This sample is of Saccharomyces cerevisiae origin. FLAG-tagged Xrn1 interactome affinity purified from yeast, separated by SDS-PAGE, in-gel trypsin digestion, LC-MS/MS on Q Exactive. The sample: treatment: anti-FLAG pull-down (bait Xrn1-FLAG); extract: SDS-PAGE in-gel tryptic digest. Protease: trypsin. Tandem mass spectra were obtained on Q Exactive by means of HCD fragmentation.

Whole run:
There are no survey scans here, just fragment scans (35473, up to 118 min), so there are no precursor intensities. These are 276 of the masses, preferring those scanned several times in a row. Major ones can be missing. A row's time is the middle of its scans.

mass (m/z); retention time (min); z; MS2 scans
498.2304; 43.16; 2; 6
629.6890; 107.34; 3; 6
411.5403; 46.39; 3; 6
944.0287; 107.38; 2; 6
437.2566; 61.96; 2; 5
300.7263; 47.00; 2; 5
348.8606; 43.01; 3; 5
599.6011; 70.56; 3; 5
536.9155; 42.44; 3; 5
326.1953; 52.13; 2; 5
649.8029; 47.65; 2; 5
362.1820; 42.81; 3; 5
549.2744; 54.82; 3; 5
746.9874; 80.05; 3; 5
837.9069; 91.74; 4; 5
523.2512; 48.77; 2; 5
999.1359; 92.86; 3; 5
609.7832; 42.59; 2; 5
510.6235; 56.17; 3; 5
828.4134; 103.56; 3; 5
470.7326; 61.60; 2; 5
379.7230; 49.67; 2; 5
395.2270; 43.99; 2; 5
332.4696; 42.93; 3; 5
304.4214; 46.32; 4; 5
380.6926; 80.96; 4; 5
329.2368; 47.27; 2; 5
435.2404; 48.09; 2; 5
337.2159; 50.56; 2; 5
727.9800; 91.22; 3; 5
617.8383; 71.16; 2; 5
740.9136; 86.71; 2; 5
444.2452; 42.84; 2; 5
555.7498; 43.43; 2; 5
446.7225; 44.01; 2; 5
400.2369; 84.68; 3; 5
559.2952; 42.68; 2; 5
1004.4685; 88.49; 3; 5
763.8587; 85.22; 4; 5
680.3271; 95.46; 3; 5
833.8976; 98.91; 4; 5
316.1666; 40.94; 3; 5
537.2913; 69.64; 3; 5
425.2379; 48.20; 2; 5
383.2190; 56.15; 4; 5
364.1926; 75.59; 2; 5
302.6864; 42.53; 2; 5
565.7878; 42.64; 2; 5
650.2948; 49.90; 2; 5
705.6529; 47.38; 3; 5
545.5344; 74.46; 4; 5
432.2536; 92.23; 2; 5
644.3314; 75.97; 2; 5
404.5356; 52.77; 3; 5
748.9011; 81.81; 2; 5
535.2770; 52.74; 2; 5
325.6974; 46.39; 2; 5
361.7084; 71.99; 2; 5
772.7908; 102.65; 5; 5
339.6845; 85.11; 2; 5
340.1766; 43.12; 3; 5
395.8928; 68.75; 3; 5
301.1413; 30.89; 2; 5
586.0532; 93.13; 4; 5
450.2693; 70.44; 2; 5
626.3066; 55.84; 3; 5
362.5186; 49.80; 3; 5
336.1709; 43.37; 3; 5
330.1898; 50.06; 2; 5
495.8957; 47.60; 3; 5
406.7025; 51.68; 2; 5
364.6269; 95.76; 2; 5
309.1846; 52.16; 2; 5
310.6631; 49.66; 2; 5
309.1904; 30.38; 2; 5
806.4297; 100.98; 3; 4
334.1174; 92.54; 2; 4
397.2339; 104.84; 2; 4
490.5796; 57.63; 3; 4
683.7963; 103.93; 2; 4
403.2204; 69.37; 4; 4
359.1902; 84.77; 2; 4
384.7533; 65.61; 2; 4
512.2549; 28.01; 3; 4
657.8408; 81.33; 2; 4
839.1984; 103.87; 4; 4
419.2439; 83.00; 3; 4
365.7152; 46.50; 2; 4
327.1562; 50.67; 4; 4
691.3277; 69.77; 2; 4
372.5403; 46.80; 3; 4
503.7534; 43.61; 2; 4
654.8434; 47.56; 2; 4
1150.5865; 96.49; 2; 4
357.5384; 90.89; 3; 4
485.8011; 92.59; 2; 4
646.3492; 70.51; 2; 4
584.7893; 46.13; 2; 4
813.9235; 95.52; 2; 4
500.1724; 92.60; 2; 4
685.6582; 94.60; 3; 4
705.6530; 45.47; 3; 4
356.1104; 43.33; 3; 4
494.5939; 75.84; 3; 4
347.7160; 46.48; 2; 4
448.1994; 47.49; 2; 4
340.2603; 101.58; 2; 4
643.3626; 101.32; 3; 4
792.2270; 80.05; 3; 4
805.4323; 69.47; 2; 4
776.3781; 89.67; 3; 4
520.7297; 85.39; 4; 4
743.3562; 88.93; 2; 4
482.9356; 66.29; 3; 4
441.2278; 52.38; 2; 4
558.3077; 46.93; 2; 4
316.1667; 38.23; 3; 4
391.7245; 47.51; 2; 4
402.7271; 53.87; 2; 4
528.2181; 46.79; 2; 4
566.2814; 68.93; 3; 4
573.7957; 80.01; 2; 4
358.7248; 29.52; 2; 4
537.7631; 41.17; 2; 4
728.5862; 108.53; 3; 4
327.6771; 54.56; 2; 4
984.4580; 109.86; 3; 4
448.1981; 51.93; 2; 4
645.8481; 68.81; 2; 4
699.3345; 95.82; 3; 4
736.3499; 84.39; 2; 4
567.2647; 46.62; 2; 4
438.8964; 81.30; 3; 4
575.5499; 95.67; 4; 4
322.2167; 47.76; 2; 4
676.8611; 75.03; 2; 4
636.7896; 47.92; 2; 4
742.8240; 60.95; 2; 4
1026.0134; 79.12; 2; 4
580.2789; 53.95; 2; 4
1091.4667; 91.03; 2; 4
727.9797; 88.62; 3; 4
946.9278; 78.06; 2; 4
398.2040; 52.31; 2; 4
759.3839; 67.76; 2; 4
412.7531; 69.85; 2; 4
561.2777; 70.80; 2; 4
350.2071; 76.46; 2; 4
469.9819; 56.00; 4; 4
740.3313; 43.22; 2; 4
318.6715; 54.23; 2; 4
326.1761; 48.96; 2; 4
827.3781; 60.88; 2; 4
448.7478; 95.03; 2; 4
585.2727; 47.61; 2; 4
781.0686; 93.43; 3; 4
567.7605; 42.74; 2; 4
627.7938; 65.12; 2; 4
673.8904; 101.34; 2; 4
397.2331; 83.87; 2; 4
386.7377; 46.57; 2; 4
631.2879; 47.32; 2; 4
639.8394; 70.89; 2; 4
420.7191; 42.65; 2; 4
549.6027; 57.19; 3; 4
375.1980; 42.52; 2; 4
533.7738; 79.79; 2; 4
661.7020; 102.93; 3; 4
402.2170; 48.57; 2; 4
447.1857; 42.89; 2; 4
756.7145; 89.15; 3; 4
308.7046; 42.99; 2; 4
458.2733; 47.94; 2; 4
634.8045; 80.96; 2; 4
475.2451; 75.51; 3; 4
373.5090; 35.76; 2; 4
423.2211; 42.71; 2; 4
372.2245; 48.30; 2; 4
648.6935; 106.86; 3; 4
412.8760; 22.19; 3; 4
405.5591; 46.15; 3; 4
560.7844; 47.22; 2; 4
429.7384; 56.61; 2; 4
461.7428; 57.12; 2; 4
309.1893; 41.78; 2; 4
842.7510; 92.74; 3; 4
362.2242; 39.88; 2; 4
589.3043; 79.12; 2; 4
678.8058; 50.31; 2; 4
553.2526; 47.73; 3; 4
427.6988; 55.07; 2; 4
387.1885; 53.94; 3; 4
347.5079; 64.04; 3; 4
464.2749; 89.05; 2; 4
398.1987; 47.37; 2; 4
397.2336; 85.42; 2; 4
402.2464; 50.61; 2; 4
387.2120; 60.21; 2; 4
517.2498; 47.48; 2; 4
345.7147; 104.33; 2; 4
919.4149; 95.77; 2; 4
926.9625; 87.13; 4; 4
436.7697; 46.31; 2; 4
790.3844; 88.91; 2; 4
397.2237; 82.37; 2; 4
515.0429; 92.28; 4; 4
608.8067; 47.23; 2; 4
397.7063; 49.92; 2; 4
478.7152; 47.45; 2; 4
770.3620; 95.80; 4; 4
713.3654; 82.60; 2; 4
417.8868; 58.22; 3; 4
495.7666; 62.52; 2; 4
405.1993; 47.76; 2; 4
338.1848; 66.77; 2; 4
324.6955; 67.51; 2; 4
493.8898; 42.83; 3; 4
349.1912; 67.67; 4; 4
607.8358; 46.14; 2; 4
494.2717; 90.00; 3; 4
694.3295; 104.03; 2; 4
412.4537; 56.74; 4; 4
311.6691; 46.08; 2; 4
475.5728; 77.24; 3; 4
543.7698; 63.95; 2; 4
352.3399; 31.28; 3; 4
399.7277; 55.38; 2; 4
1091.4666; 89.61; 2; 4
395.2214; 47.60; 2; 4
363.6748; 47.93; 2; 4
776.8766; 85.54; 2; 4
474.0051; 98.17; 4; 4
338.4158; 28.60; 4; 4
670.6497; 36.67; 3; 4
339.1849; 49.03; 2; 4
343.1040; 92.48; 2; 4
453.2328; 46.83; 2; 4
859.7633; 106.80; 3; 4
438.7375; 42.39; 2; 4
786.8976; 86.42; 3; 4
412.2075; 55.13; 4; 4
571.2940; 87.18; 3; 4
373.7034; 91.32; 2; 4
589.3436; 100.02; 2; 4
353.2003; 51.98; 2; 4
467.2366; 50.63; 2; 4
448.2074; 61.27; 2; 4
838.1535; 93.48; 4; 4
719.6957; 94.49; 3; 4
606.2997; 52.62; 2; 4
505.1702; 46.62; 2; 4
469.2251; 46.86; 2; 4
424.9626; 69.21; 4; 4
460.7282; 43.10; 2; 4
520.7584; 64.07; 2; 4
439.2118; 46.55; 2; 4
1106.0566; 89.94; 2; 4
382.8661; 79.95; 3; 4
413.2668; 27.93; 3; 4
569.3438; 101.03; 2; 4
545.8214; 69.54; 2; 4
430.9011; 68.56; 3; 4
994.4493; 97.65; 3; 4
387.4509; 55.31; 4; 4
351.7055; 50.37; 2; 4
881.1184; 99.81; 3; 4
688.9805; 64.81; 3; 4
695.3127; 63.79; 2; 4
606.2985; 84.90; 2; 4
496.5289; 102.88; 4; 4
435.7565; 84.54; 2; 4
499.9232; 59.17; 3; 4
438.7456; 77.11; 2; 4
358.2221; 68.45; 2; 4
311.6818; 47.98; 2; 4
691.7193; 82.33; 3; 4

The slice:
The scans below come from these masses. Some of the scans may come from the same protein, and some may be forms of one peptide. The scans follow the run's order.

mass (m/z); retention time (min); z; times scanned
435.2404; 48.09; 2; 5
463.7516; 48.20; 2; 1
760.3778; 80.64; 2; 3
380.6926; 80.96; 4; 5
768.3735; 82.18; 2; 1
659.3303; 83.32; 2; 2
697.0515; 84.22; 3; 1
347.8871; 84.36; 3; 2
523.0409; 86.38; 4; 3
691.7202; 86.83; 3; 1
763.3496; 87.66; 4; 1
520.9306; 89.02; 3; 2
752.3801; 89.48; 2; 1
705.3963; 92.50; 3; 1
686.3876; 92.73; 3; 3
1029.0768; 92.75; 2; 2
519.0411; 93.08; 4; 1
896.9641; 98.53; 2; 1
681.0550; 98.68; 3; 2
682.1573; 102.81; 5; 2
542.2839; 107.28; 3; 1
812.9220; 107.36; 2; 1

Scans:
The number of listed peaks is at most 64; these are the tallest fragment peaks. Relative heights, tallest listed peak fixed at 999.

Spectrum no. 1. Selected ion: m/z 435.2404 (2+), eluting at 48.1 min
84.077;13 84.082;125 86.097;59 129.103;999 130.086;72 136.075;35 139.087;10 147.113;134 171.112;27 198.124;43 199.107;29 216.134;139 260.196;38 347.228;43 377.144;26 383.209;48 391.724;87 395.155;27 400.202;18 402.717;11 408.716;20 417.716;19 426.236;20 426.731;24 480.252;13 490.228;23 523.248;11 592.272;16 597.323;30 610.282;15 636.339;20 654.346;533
Peaks accounted for: 84.082 = immonium K-NH3, 86.097 = immonium L/I, 129.103 = y1-H2O, 130.086 = y1-NH3, 136.075 = immonium Y, 147.113 = y1, 198.124 = b2-H2O, 199.107 = b2-NH3, 216.134 = b2, 260.196 = y2, 347.228 = y3, 383.209 = y7-NH3++, 391.724 = y7++, 395.155 = int. GSYS, 426.236 = parent-H2O++, 426.731 = parent-NH3++, 523.248 = b5, 592.272 = b6-H2O, 597.323 = y5, 610.282 = b6, 636.339 = y6-H2O, 654.346 = y6
Best hit: SKGSYSLK
Est. probability: 99%
Competing matches: none in contention

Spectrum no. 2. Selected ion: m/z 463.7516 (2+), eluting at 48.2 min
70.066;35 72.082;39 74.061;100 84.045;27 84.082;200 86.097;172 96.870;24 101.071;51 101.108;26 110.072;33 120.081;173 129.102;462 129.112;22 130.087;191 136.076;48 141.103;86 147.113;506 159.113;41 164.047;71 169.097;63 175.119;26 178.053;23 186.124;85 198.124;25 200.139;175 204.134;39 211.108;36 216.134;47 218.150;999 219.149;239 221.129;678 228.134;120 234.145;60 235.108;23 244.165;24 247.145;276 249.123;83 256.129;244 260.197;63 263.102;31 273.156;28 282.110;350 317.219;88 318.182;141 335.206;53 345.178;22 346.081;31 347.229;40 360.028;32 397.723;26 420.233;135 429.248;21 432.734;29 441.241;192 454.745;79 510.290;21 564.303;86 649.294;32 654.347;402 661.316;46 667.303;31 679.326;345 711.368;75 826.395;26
Peaks accounted for: -
Best hit: unknown

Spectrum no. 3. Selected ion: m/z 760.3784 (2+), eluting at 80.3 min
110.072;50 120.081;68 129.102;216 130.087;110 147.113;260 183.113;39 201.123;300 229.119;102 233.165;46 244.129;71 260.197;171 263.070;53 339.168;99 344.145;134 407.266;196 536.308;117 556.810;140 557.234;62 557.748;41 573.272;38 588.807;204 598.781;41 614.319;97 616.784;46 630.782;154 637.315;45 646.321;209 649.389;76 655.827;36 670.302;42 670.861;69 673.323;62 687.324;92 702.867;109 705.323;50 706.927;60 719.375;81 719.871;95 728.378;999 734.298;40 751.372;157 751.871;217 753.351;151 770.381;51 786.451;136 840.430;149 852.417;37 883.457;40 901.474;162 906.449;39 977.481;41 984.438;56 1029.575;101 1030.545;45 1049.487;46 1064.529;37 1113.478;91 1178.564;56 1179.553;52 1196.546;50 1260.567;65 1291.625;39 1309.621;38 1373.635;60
Peaks accounted for: 110.072 = immonium H, 120.081 = immonium F, 129.102 = y1-H2O, 130.087 = y1-NH3, 147.113 = y1, 201.123 = a2, 229.119 = b2, 244.129 = int. KD, 260.197 = y2, 263.070 = int. DM[Oxidation], 344.145 = b3, 407.266 = y3, 536.308 = y4, 556.810 = y9-CH4SO++, 588.807 = y9++, 614.319 = y10-CH4SO++, 630.782 = b10++, 637.315 = y10-H2O++, 646.321 = y10++, 649.389 = y5, 670.302 = b6-CH4SO, 670.861 = y11-CH4SO++, 687.324 = b11++, 702.867 = y11++, 728.378 = parent-CH4SO++, 734.298 = b6, 751.372 = parent-H2O++, 751.871 = parent-NH3++, 786.451 = y6, 883.457 = y7-H2O, 901.474 = y7, 984.438 = b8, 1029.575 = y8, 1049.487 = b9-CH4SO, 1113.478 = b9, 1260.567 = b10, 1291.625 = y10, 1373.635 = b11
Best hit: DLDM[Oxidation]KDHLEFLK
Est. probability: 99%
Competing matches: none in contention

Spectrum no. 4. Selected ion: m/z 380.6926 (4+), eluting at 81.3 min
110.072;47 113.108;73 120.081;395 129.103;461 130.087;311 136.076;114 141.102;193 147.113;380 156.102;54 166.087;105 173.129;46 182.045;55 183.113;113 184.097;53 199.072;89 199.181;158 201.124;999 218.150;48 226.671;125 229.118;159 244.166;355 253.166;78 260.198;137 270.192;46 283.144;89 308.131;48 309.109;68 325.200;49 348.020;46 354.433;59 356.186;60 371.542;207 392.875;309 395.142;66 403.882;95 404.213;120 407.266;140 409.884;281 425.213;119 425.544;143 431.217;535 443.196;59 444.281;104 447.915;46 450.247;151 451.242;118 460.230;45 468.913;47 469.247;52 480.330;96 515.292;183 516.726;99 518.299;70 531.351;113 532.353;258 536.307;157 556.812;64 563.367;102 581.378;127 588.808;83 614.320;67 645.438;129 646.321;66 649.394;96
Same neutral mass as scan 3, at another charge. The peaks in common include that scan's b2, y1, y2, y3, y4, y5, y9++ and y10++.
Peaks accounted for: 110.072 = immonium H, 120.081 = immonium F, 129.103 = y1-H2O, 130.087 = y1-NH3, 147.113 = y1, 201.124 = a2, 229.118 = b2, 260.198 = y2, 325.200 = y5++, 392.875 = y9+++, 407.266 = y3, 431.217 = y10+++, 451.242 = y7++, 468.913 = y11+++, 469.247 = y11+++ iso1, 515.292 = y8++, 518.299 = y4-H2O, 536.307 = y4, 556.812 = y9-CH4SO++, 588.808 = y9++, 614.320 = y10-CH4SO++, 646.321 = y10++, 649.394 = y5
Best hit: DLDM[Oxidation]KDHLEFLK
Est. probability: 99%
Competing matches: none in contention

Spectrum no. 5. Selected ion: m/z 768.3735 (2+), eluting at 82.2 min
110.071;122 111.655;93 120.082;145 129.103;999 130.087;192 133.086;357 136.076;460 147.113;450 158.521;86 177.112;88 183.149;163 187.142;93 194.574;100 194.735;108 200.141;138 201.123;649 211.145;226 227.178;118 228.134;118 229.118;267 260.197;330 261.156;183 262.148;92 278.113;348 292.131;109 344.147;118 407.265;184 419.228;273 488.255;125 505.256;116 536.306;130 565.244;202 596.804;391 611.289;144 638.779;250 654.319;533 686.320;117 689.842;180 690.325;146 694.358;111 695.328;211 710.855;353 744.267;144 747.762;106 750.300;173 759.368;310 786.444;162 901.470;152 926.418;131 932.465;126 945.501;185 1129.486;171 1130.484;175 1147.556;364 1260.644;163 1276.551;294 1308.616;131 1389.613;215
Relative to scan 3, this peptide measures about 15.99 Da heavier. Shared peaks include scan 3's b2, b3, y1, y2, y3, y4, y6 and y7. Moved by the same mass, divided by the ion's charge: scan 3's b6 to 750.300, b9 to 1129.486, b10 to 1276.551, b10++ to 638.779, b11 to 1389.613.
Peaks accounted for: 110.071 = immonium H, 120.082 = immonium F, 129.103 = y1-H2O, 130.087 = y1-NH3, 147.113 = y1, 201.123 = a2, 229.118 = b2, 260.197 = y2, 292.131 = int. M[Dioxidation]K, 344.147 = b3, 407.265 = y3, 536.306 = y4, 565.244 = b9++, 596.804 = y9++, 638.779 = b10++, 654.319 = y10++, 686.320 = b11-H2O++, 695.328 = b11++, 710.855 = y11++, 750.300 = b6, 759.368 = parent-H2O++, 786.444 = y6, 901.470 = y7, 1129.486 = b9, 1130.484 = b9 iso1, 1276.551 = b10, 1389.613 = b11
Best hit: DLDM[Dioxidation]KDHLEFLK
Est. probability: 90%
Competing matches: none in contention

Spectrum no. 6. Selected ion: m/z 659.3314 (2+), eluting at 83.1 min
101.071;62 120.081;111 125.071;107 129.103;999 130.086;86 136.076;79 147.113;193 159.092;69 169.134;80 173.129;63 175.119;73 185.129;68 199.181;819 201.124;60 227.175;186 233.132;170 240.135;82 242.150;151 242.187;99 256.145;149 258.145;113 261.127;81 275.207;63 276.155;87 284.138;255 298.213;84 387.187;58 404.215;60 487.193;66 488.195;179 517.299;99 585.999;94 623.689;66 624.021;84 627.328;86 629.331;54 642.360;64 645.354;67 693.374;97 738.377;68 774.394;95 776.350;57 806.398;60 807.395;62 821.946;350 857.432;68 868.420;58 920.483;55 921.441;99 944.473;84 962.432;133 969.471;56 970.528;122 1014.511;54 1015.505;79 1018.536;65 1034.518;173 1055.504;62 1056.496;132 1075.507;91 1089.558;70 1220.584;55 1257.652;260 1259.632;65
Peaks accounted for: 101.071 = immonium Q, 129.103 = y1-H2O, 130.086 = y1-NH3, 147.113 = y1, 159.092 = immonium W, 256.145 = a2, 258.145 = y2-H2O, 276.155 = y2, 284.138 = b2, 387.187 = y3-NH3, 404.215 = y3, 517.299 = y4, 627.328 = parent-CH4SO++, 645.354 = y5, 774.394 = y6, 857.432 = y7-CH4SO, 921.441 = y7, 1034.518 = y8, 1220.584 = y9
Best hit: PWLM[Oxidation]EQLQEK
Est. probability: 99%
Competing matches: none in contention

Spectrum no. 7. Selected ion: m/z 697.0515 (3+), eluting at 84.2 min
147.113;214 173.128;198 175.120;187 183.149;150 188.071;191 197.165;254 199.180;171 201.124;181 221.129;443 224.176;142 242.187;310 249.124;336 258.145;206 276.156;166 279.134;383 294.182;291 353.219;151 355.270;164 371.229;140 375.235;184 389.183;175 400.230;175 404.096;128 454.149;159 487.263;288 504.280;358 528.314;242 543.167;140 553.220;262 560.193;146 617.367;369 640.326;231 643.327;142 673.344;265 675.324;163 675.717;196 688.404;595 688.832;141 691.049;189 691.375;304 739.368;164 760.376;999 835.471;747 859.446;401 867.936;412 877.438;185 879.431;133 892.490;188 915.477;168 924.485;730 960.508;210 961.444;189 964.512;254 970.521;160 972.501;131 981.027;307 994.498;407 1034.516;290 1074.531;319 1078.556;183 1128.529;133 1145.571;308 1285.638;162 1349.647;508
Relative to scan 6, this peptide measures about 771.48 Da heavier. The peaks in common include that scan's y1, y2 and y8.
Peaks accounted for: 147.113 = y1, 224.176 = b2-H2O, 242.187 = b2, 258.145 = y2-H2O, 276.156 = y2, 355.270 = b3, 371.229 = int. LIGS, 528.314 = b9++, 643.327 = y10-CH4SO++, 675.324 = y10++, 675.717 = parent-CH4SO+++, 691.049 = parent-H2O+++, 691.375 = parent-NH3+++, 739.368 = y11++, 867.936 = y14++, 892.490 = y15-CH4SO++, 915.477 = y15-H2O++, 924.485 = y15++, 970.521 = y8-CH4SO, 972.501 = y16-NH3++, 981.027 = y16++, 1034.516 = y8, 1285.638 = y10-CH4SO, 1349.647 = y10
Best hit: KLIGSIKPW[Dioxidation]LM[Oxidation]EQLQEK
Est. probability: 90%
Competing matches: none in contention

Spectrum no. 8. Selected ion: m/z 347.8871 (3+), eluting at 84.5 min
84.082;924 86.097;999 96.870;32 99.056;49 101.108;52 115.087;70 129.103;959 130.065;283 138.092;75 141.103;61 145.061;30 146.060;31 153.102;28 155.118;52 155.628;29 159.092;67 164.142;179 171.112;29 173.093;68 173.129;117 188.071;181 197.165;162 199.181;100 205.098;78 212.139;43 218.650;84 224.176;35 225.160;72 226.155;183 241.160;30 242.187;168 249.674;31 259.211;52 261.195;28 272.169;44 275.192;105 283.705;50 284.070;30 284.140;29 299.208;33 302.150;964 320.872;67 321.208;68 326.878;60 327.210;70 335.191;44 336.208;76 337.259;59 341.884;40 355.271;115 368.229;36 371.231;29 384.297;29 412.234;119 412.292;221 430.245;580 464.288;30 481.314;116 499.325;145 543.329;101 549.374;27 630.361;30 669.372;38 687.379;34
Relative to scan 7, this peptide measures about 1047.49 Da lighter. Recurring here: scan 7's b2 and b3. Moved by the same mass: scan 7's y10 to 302.150 (y2 here).
Peaks accounted for: 84.082 = immonium K-NH3, 86.097 = immonium L/I, 101.108 = a1, 145.061 = int. GS, 159.092 = immonium W, 171.112 = int. IG, 205.098 = y1, 224.176 = b2-H2O, 225.160 = b2-NH3, 226.155 = int. KP, 241.160 = b5-H2O++, 242.187 = b2, 272.169 = y4++, 284.140 = y2-H2O, 302.150 = y2, 335.191 = y6-H2O++, 337.259 = b3-H2O, 341.884 = parent-H2O+++, 355.271 = b3, 371.231 = int. LIGS, 384.297 = a4, 412.234 = y3-H2O, 412.292 = b4, 430.245 = y3, 481.314 = b5-H2O, 499.325 = b5, 543.329 = y4, 630.361 = y5, 669.372 = y6-H2O, 687.379 = y6
Best hit: KLIGSIKPW
Est. probability: 99%
Competing matches: none in contention

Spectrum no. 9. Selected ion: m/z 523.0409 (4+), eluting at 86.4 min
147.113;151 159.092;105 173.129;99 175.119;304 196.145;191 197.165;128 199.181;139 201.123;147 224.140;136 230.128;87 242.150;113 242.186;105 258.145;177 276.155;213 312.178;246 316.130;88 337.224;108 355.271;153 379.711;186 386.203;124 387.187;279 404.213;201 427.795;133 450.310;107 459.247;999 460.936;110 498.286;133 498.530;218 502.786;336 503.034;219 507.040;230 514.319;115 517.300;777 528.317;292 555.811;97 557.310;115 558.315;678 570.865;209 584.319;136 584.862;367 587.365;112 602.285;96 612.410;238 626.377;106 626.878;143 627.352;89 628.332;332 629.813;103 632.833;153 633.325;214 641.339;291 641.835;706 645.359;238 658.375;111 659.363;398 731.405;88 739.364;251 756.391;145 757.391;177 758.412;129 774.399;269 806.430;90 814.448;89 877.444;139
Same neutral mass as scan 7, at another charge, but 2 min later. Shared peaks include that scan's b2, b3, b9++, y1, y2 and y11++.
Peaks accounted for: 147.113 = y1, 159.092 = immonium W, 242.186 = b2, 258.145 = y2-H2O, 276.155 = y2, 355.271 = b3, 386.203 = y3-H2O, 387.187 = y3-NH3, 404.213 = y3, 507.040 = parent-CH4SO++++, 517.300 = y4, 528.317 = b9++, 557.310 = int. IKPW[Dioxidation], 584.862 = b10++, 612.410 = b6, 627.352 = y5-H2O, 628.332 = y5-NH3, 645.359 = y5, 658.375 = b11++, 739.364 = y11++, 756.391 = y6-H2O, 774.399 = y6
Best hit: KLIGSIKPW[Dioxidation]LM[Oxidation]EQLQEK
Est. probability: 85%
Competing matches: none in contention

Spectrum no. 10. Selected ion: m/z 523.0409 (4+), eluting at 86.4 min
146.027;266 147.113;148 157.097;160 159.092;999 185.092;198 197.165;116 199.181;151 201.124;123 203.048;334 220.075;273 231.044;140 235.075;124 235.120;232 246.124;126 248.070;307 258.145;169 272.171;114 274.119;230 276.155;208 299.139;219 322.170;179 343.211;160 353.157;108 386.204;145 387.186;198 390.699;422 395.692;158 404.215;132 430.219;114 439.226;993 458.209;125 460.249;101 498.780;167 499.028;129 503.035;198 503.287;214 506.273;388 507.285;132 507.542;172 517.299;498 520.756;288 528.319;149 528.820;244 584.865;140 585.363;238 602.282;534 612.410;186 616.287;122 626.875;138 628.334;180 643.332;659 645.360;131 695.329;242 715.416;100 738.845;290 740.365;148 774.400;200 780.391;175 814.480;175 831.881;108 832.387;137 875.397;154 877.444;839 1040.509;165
The same precursor as scan 9 and at about the same time. Shared peaks include scan 9's b9++, b10++, y1, y2, y3, y4, y5 and y6.
Peaks accounted for: 147.113 = y1, 159.092 = immonium W, 258.145 = y2-H2O, 276.155 = y2, 386.204 = y3-H2O, 387.186 = y3-NH3, 404.215 = y3, 517.299 = y4, 528.319 = b9++, 584.865 = b10++, 612.410 = b6, 628.334 = y5-NH3, 645.360 = y5, 774.400 = y6
Best hit: KLIGSIKPW[Dioxidation]LM[Oxidation]EQLQEK
Est. probability: 85%
Competing matches: none in contention

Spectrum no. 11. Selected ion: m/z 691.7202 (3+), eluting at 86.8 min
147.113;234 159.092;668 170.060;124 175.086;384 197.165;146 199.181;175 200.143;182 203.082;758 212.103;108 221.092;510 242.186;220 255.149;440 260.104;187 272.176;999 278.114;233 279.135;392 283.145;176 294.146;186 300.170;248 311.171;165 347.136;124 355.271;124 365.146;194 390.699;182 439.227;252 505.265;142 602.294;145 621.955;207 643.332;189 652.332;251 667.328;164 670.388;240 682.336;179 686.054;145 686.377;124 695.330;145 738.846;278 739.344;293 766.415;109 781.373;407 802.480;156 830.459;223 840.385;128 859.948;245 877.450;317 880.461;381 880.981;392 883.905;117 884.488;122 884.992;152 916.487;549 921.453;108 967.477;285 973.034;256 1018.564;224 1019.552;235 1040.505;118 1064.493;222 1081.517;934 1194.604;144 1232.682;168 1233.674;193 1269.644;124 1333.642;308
Peaks accounted for: 147.113 = y1, 159.092 = immonium W, 242.186 = b2, 355.271 = b3, 667.328 = y10++, 670.388 = parent-CH4SO+++, 859.948 = y14++, 884.488 = y15-CH4SO++, 884.992 = y15-CH4SO++ iso1, 916.487 = y15++, 973.034 = y16++, 1269.644 = y10-CH4SO, 1333.642 = y10
Best hit: KLIGSIKPW[Oxidation]LM[Oxidation]EQLQEK
Est. probability: 30%
Competing matches: none in contention

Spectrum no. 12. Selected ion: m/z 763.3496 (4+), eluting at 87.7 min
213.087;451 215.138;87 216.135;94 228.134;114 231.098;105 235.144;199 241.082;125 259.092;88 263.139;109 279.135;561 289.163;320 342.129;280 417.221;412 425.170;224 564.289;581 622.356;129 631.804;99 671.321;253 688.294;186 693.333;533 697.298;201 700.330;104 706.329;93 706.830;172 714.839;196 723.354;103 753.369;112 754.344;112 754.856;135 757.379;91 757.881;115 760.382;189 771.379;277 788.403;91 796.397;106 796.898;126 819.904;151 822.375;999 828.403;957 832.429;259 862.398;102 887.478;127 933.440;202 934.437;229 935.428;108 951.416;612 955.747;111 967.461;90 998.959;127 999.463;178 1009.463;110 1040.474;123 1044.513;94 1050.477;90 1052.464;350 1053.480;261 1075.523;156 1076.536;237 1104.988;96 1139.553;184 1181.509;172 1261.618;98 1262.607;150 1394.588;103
Peaks accounted for: 213.087 = int. PD, 216.135 = b2, 228.134 = int. IN, 231.098 = int. ET, 241.082 = int. EE-H2O, 259.092 = int. EE, 289.163 = y2, 342.129 = int. PDE, 417.221 = y3, 564.289 = y4, 671.321 = b12++, 688.294 = y11-H2O++, 693.333 = y5, 697.298 = y11++, 714.839 = b13++, 771.379 = b14++, 822.375 = y6, 828.403 = b15++, 934.437 = b17++, 951.416 = y7, 998.959 = b18++, 999.463 = b18++ iso1, 1040.474 = b19-H2O++, 1052.464 = y8, 1181.509 = y9
Best hit: SKGSYSLKM[Oxidation]DLDSINPDETEEEFQNR as its M+2 isotope
Est. probability: 99%
Competing matches: none in contention

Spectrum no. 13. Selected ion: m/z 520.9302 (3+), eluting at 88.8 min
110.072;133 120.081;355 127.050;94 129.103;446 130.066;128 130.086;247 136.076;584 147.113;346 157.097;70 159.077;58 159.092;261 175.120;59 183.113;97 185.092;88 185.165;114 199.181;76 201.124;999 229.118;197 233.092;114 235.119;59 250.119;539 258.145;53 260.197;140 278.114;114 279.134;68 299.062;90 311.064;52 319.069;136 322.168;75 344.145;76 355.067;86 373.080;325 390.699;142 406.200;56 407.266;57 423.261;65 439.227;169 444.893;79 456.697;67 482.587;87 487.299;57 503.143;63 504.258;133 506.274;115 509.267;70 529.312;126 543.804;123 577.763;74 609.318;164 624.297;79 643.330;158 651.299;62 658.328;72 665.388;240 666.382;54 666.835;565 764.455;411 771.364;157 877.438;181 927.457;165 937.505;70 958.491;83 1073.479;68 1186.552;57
Peaks accounted for: 110.072 = immonium H, 120.081 = immonium F, 129.103 = y1-H2O, 130.086 = y1-NH3, 147.113 = y1, 201.124 = a2, 229.118 = b2, 260.197 = y2, 344.145 = b3, 407.266 = y3, 444.893 = y10+++, 456.697 = b7++, 482.587 = y11+++, 543.804 = y8++, 577.763 = b9++, 609.318 = y9++, 651.299 = b10++, 658.328 = y10-NH3++, 666.835 = y10++, 958.491 = y7
Best hit: DLDMKDH[Carbamidomethyl]LEFLK
Est. probability: 45%
Competing matches: DLDMKD[Carbamidomethyl]HLEFLK 25%

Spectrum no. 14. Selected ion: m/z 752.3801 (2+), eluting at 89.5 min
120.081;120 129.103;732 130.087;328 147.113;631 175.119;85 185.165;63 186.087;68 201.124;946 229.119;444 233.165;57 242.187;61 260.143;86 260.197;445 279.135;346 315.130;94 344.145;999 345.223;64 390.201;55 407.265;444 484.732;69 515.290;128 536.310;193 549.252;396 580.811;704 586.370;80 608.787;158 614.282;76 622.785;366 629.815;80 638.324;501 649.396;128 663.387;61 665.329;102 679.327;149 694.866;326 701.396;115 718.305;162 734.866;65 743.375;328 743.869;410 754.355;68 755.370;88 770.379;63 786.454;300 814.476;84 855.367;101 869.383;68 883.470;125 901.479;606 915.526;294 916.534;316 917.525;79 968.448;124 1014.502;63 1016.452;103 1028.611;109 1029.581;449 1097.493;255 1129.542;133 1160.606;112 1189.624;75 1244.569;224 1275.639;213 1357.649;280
Compared with scan 4, the neutral mass is about 16.00 Da lighter. Recurring here: scan 4's b2, y1, y2, y3, y4, y5 and y8++. Moved by the same mass, divided by the ion's charge: that scan's y9++ to 580.811, y10++ to 638.324.
Peaks accounted for: 120.081 = immonium F, 129.103 = y1-H2O, 130.087 = y1-NH3, 147.113 = y1, 201.124 = a2, 229.119 = b2, 242.187 = y2-H2O, 260.143 = int. MK, 260.197 = y2, 344.145 = b3, 390.201 = int. LEF, 407.265 = y3, 484.732 = b8++, 515.290 = y8++, 536.310 = y4, 549.252 = b9++, 580.811 = y9++, 622.785 = b10++, 629.815 = y10-NH3++, 638.324 = y10++, 649.396 = y5, 679.327 = b11++, 694.866 = y11++, 718.305 = b6, 743.375 = parent-H2O++, 743.869 = parent-NH3++, 786.454 = y6, 855.367 = b7, 883.470 = y7-H2O, 901.479 = y7, 968.448 = b8, 1029.581 = y8, 1097.493 = b9, 1160.606 = y9, 1244.569 = b10, 1275.639 = y10, 1357.649 = b11
Best hit: DLDMKDHLEFLK
Est. probability: 99%
Competing matches: none in contention

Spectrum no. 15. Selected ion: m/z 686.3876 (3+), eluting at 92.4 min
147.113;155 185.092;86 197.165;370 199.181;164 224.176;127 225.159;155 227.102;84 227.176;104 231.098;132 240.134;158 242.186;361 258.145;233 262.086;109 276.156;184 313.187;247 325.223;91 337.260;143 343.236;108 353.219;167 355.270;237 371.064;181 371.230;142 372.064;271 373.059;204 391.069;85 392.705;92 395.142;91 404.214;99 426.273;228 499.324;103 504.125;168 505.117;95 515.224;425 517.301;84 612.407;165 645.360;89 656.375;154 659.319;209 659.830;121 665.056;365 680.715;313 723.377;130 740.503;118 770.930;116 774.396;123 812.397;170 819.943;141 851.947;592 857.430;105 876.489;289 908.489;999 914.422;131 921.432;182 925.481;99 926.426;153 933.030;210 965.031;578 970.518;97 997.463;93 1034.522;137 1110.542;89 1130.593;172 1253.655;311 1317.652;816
Relative to scan 7, the neutral mass is about 31.99 Da lighter. The peaks in common include scan 7's b2, b3, y1, y2 and y8. Shifted by that mass, divided by the ion's charge: scan 7's y10 to 1317.652, y11++ to 723.377, y14++ to 851.947, y15++ to 908.489, y16++ to 965.031.
Peaks accounted for: 147.113 = y1, 199.181 = int. LI-CO, 224.176 = b2-H2O, 225.159 = b2-NH3, 227.176 = int. LI, 242.186 = b2, 258.145 = y2-H2O, 276.156 = y2, 337.260 = b3-H2O, 355.270 = b3, 371.230 = int. LIGS, 404.214 = y3, 426.273 = int. SIKP, 499.324 = b5, 517.301 = y4, 612.407 = b6, 645.360 = y5, 665.056 = parent-CH4SO+++, 680.715 = parent-NH3+++, 723.377 = y11++, 740.503 = b7, 770.930 = b13++, 774.396 = y6, 819.943 = y14-CH4SO++, 851.947 = y14++, 876.489 = y15-CH4SO++, 908.489 = y15++, 921.432 = y7, 933.030 = y16-CH4SO++, 965.031 = y16++, 970.518 = y8-CH4SO, 1034.522 = y8, 1253.655 = y10-CH4SO, 1317.652 = y10
Best hit: KLIGSIKPWLM[Oxidation]EQLQEK
Est. probability: 99%
Competing matches: none in contention

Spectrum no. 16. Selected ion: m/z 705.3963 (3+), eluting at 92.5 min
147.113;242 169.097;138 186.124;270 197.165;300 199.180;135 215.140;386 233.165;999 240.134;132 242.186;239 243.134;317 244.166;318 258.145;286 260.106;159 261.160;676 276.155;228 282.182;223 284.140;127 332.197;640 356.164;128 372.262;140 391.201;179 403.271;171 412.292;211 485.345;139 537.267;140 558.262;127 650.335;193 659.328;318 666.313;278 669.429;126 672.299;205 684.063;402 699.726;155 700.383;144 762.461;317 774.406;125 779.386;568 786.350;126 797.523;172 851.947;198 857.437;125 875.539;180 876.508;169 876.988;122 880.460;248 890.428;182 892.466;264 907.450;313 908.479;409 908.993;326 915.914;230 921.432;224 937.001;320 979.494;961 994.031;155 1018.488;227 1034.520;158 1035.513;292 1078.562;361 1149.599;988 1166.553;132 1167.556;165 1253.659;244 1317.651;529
Relative to scan 15, the neutral mass is about 57.03 Da heavier. Recurring here: that scan's y1, y2, y6, y7, y8, y10, y14++ and y15++. Moved by the same mass: scan 15's b3 to 412.292, b6 to 669.429, b7 to 797.523.
Peaks accounted for: 147.113 = y1, 258.145 = y2-H2O, 276.155 = y2, 282.182 = b2-NH3, 412.292 = b3, 659.328 = y10++, 669.429 = b6, 684.063 = parent-CH4SO+++, 774.406 = y6, 797.523 = b7, 851.947 = y14++, 857.437 = y7-CH4SO, 908.479 = y15++, 921.432 = y7, 1034.520 = y8, 1253.659 = y10-CH4SO, 1317.651 = y10
Best hit: K[Carbamidomethyl]LIGSIKPWLM[Oxidation]EQLQEK
Est. probability: 50%
Competing matches: [Carbamidomethyl]-KLIGSIKPWLM[Oxidation]EQLQEK 20%

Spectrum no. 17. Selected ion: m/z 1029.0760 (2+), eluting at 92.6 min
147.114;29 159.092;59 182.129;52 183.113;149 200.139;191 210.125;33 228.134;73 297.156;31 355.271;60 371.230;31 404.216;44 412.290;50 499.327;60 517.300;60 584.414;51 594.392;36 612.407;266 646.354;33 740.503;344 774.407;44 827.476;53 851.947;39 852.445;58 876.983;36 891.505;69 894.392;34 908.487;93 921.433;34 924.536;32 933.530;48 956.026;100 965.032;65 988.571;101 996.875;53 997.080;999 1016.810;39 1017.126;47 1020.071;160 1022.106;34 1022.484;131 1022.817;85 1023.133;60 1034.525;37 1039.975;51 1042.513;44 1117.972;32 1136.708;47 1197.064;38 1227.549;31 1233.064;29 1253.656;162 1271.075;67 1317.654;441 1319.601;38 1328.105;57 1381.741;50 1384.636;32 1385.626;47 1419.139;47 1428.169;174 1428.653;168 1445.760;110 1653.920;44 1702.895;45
Same neutral mass as scan 15, in a different charge state and at about the same time. Recurring here: scan 15's y4, y6, y7, y8, y10, y14++, y15++ and y16++.
Peaks accounted for: 147.114 = y1, 159.092 = immonium W, 355.271 = b3, 371.230 = int. LIGS, 404.216 = y3, 412.290 = b4, 499.327 = b5, 517.300 = y4, 584.414 = a6, 594.392 = b6-H2O, 612.407 = b6, 740.503 = b7, 774.407 = y6, 827.476 = b14++, 851.947 = y14++, 852.445 = y14++ iso1, 891.505 = b15++, 908.487 = y15++, 921.433 = y7, 956.026 = b16++, 965.032 = y16++, 997.080 = parent-CH4SO++, 1020.071 = parent-H2O++, 1034.525 = y8, 1136.708 = b10, 1253.656 = y10-CH4SO, 1317.654 = y10, 1445.760 = y11, 1653.920 = b14, 1702.895 = y14
Best hit: KLIGSIKPWLM[Oxidation]EQLQEK
Est. probability: 99%
Competing matches: none in contention

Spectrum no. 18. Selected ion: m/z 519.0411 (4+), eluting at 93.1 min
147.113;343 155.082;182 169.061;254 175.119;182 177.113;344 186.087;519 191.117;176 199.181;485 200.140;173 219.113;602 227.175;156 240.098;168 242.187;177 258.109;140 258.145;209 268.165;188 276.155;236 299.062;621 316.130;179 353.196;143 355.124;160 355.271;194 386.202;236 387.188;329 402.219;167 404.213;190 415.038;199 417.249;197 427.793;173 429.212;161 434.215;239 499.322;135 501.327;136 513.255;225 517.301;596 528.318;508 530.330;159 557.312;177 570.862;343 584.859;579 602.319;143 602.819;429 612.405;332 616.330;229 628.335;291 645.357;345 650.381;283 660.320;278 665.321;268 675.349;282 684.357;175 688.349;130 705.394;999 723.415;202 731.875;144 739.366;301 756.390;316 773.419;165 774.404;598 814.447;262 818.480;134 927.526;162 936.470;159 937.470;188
Compared with scan 7, the neutral mass is about 16.00 Da lighter. Recurring here: scan 7's b2, b3, b9++, y1 and y2.
Peaks accounted for: 147.113 = y1, 242.187 = b2, 258.145 = y2-H2O, 276.155 = y2, 355.271 = b3, 386.202 = y3-H2O, 387.188 = y3-NH3, 404.213 = y3, 429.212 = int. PW[Dioxidation]L, 499.322 = b5, 517.301 = y4, 528.318 = b9++, 557.312 = b14+++, 584.859 = b10++, 612.405 = b6, 628.335 = y5-NH3, 645.357 = y5, 650.381 = b11++, 756.390 = y6-H2O, 774.404 = y6
Best hit: KLIGSIKPW[Dioxidation]LMEQLQEK
Est. probability: 85%
Competing matches: none in contention

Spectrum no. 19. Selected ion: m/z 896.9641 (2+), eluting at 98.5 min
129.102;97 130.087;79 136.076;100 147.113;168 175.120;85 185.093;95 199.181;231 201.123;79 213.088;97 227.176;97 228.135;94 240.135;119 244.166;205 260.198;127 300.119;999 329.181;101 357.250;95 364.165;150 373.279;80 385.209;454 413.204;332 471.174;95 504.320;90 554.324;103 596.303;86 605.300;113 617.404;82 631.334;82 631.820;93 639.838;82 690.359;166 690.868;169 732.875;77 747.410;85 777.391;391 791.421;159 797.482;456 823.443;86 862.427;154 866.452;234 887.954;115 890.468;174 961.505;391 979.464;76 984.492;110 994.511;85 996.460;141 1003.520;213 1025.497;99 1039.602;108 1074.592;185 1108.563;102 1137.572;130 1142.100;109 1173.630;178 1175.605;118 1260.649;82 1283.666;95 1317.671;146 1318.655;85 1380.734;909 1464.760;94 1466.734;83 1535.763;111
Peaks accounted for: 129.102 = y1-H2O, 130.087 = y1-NH3, 147.113 = y1, 185.093 = b2, 244.166 = y2, 300.119 = b3, 357.250 = y3, 385.209 = a4, 413.204 = b4, 471.174 = int. PDEE, 690.868 = y12++, 747.410 = y13++, 797.482 = y7, 887.954 = parent-H2O++, 996.460 = b9, 1039.602 = y9, 1283.666 = y11, 1380.734 = y12
Best hit: SPDLPDEEIPTLELPK
Est. probability: 99%
Competing matches: none in contention

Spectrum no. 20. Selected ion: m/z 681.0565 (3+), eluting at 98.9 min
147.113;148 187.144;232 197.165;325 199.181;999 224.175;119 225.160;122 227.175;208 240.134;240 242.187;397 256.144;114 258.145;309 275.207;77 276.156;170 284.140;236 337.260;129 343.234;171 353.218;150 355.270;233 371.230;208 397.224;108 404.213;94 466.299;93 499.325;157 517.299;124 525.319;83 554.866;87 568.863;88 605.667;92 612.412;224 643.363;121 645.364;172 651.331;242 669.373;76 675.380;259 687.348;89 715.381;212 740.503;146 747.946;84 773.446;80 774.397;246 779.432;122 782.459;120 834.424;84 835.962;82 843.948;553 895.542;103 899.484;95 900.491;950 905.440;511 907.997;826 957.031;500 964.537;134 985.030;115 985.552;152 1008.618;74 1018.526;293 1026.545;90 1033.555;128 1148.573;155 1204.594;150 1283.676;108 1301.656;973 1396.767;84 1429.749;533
Against scan 17, this peptide measures about 15.99 Da lighter. Shared peaks include that scan's b3, b5, b6, b7, y1, y3, y4 and y6. Moved by the same mass, divided by the ion's charge: that scan's y7 to 905.440, y8 to 1018.526, y10 to 1301.656, y11 to 1429.749, y14++ to 843.948.
Peaks accounted for: 147.113 = y1, 199.181 = int. LI-CO, 224.175 = b2-H2O, 225.160 = b2-NH3, 227.175 = int. LI, 242.187 = b2, 256.144 = int. PW-CO, 258.145 = y2-H2O, 276.156 = y2, 284.140 = int. PW, 337.260 = b3-H2O, 355.270 = b3, 371.230 = int. LIGS, 397.224 = int. PWL, 404.213 = y3, 499.325 = b5, 517.299 = y4, 525.319 = int. IKPW, 568.863 = b10++, 612.412 = b6, 645.364 = y5, 651.331 = y10++, 675.380 = parent-NH3+++, 715.381 = y11++, 740.503 = b7, 774.397 = y6, 843.948 = y14++, 900.491 = y15++, 905.440 = y7, 957.031 = y16++, 1018.526 = y8, 1204.594 = y9, 1301.656 = y10, 1429.749 = y11
Best hit: KLIGSIKPWLMEQLQEK
Est. probability: 99%
Competing matches: none in contention

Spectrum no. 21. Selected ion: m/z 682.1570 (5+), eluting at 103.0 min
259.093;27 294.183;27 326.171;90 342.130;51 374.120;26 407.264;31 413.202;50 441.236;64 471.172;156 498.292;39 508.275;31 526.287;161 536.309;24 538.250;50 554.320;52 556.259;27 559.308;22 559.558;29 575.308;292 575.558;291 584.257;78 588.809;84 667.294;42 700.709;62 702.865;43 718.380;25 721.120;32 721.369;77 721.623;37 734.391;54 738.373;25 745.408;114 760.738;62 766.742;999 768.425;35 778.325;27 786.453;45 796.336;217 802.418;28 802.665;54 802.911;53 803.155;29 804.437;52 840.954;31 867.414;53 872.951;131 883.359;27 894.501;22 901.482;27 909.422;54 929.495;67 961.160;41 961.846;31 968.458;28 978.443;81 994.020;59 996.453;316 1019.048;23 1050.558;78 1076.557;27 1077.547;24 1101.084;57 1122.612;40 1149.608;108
Compared with scan 3, this peptide measures about 1887.01 Da heavier. Recurring here: scan 3's y3, y4, y6, y7, y9++ and y11++.
Peaks accounted for: 259.093 = int. EE, 326.171 = int. PDL, 342.130 = int. PDE, 374.120 = int. DEE, 407.264 = y3, 413.202 = b4, 441.236 = int. EIPT, 471.172 = int. PDEE, 498.292 = a5, 508.275 = b5-H2O, 526.287 = b5, 536.309 = y4, 538.250 = int. PDLPD, 554.320 = int. PTLEL, 584.257 = int. PDEEI, 588.809 = y9++, 667.294 = int. PDLPDE, 700.709 = y17+++, 702.865 = y11++, 734.391 = y18+++, 738.373 = b7, 766.742 = y19+++, 786.453 = y6, 804.437 = y20+++, 840.954 = y14-CH4SO++, 867.414 = b8, 872.951 = y14++, 901.482 = y7, 929.495 = y15++, 961.160 = y24+++, 968.458 = a9, 978.443 = b9-H2O, 994.020 = y16++, 996.453 = b9, 1050.558 = y17++, 1101.084 = y18++, 1149.608 = y19++
Best hit: LSPDLPDEEIPTLELPKDLDM[Oxidation]KDHLEFLK
Est. probability: 99%
Competing matches: none in contention

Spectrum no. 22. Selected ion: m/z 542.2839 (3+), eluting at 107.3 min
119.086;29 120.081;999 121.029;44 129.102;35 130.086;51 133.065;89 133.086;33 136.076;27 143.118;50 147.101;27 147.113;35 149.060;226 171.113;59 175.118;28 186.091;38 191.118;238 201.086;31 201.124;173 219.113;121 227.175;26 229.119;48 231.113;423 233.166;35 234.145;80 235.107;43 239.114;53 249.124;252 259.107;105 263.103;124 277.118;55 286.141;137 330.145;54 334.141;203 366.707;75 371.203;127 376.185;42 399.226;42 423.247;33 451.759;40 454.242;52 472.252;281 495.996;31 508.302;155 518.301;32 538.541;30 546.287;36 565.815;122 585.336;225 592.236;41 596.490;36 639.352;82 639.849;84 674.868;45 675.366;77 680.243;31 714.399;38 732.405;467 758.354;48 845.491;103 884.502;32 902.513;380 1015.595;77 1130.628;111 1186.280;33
Peaks accounted for: 120.081 = immonium F, 129.102 = y1-H2O, 130.086 = y1-NH3, 143.118 = int. LG-CO, 147.113 = y1, 171.113 = int. LG, 191.118 = int. FA-CO, 201.124 = int. DL-CO, 219.113 = int. FA, 229.119 = int. DL, 234.145 = y2, 235.107 = int. FD-CO, 239.114 = int. TH, 249.124 = a2, 259.107 = b2-H2O, 263.103 = int. FD, 277.118 = b2, 286.141 = int. DLG, 330.145 = b3-H2O, 334.141 = int. AFD, 366.707 = y6++, 371.203 = y3, 376.185 = int. FDL, 399.226 = int. DLGL, 423.247 = y7++, 451.759 = y8++, 454.242 = y4-H2O, 472.252 = y4, 508.302 = y9++, 565.815 = y10++, 585.336 = y5, 592.236 = b5-H2O, 639.352 = y11++, 639.849 = y11++ iso1, 674.868 = y12++, 714.399 = y6-H2O, 732.405 = y6, 845.491 = y7, 884.502 = y8-H2O, 902.513 = y8, 1015.595 = y9, 1130.628 = y10
Best hit: EFAFDLGLFITHSK
Est. probability: 99%
Competing matches: none in contention

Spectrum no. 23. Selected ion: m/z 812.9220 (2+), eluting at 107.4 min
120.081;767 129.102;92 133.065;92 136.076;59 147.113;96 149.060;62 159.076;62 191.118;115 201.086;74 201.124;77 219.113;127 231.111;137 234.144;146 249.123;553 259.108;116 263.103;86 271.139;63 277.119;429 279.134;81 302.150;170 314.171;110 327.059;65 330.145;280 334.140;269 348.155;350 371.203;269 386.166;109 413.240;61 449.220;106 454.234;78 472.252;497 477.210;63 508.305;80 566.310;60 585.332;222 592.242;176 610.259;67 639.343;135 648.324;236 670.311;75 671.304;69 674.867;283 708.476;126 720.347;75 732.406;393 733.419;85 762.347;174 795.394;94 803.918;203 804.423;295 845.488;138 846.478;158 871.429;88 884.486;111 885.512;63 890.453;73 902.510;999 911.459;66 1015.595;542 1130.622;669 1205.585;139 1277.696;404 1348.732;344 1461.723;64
Same neutral mass as scan 22, at another charge and at about the same time. Recurring here: scan 22's y6, y7, y8, y9, y9++, y10, y11++ and y12++.
Peaks accounted for: 120.081 = immonium F, 129.102 = y1-H2O, 147.113 = y1, 191.118 = int. FA-CO, 219.113 = int. FA, 234.144 = y2, 249.123 = a2, 259.108 = b2-H2O, 263.103 = int. FD, 277.119 = b2, 330.145 = b3-H2O, 334.140 = int. AFD, 348.155 = b3, 371.203 = y3, 472.252 = y4, 477.210 = b4-H2O, 508.305 = y9++, 585.332 = y5, 592.242 = b5-H2O, 639.343 = y11++, 674.867 = y12++, 732.406 = y6, 762.347 = b7-H2O, 803.918 = parent-H2O++, 804.423 = parent-H2O++ iso1, 845.488 = y7, 902.510 = y8, 1015.595 = y9, 1130.622 = y10, 1277.696 = y11, 1348.732 = y12
Best hit: EFAFDLGLFITHSK
Est. probability: 99%
Competing matches: none in contention

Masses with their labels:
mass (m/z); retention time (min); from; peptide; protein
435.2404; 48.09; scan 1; SKGSYSLK; XRN1
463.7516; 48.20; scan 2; not assigned; -
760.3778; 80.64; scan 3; DLDM[Oxidation]KDHLEFLK; XRN1
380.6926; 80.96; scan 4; DLDM[Oxidation]KDHLEFLK; XRN1
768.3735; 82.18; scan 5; DLDM[Dioxidation]KDHLEFLK; XRN1
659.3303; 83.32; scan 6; PWLM[Oxidation]EQLQEK; XRN1
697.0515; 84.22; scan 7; KLIGSIKPW[Dioxidation]LM[Oxidation]EQLQEK; XRN1
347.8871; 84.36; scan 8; KLIGSIKPW; XRN1
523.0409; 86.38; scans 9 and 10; KLIGSIKPW[Dioxidation]LM[Oxidation]EQLQEK; XRN1
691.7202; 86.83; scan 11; KLIGSIKPW[Oxidation]LM[Oxidation]EQLQEK (only a guess); XRN1, if the peptide is right
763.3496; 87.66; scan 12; SKGSYSLKM[Oxidation]DLDSINPDETEEEFQNR as its M+2 isotope; XRN1
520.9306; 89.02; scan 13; DLDMKDH[Carbamidomethyl]LEFLK (only a guess); XRN1, if the peptide is right
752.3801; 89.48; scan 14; DLDMKDHLEFLK; XRN1
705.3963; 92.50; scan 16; K[Carbamidomethyl]LIGSIKPWLM[Oxidation]EQLQEK (uncertain); XRN1, if the peptide is right
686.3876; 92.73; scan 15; KLIGSIKPWLM[Oxidation]EQLQEK; XRN1
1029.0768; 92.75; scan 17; KLIGSIKPWLM[Oxidation]EQLQEK; XRN1
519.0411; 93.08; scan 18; KLIGSIKPW[Dioxidation]LMEQLQEK; XRN1
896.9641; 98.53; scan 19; SPDLPDEEIPTLELPK; XRN1
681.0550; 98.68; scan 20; KLIGSIKPWLMEQLQEK; XRN1
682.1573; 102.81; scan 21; LSPDLPDEEIPTLELPKDLDM[Oxidation]KDHLEFLK; XRN1
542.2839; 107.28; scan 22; EFAFDLGLFITHSK; XRN1
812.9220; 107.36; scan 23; EFAFDLGLFITHSK; XRN1

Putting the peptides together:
- Scans 1, 3, 4, 5, 6, 7, 8, 9, 10, 12, 14, 15, 17, 18, 19, 20, 21, 22 and 23: 9 peptides of 5'-3' exoribonuclease 1 (XRN1, P22147). These scans cover residues 389-474 of its 1528 residues. Scans 11, 13 and 16 may belong here too.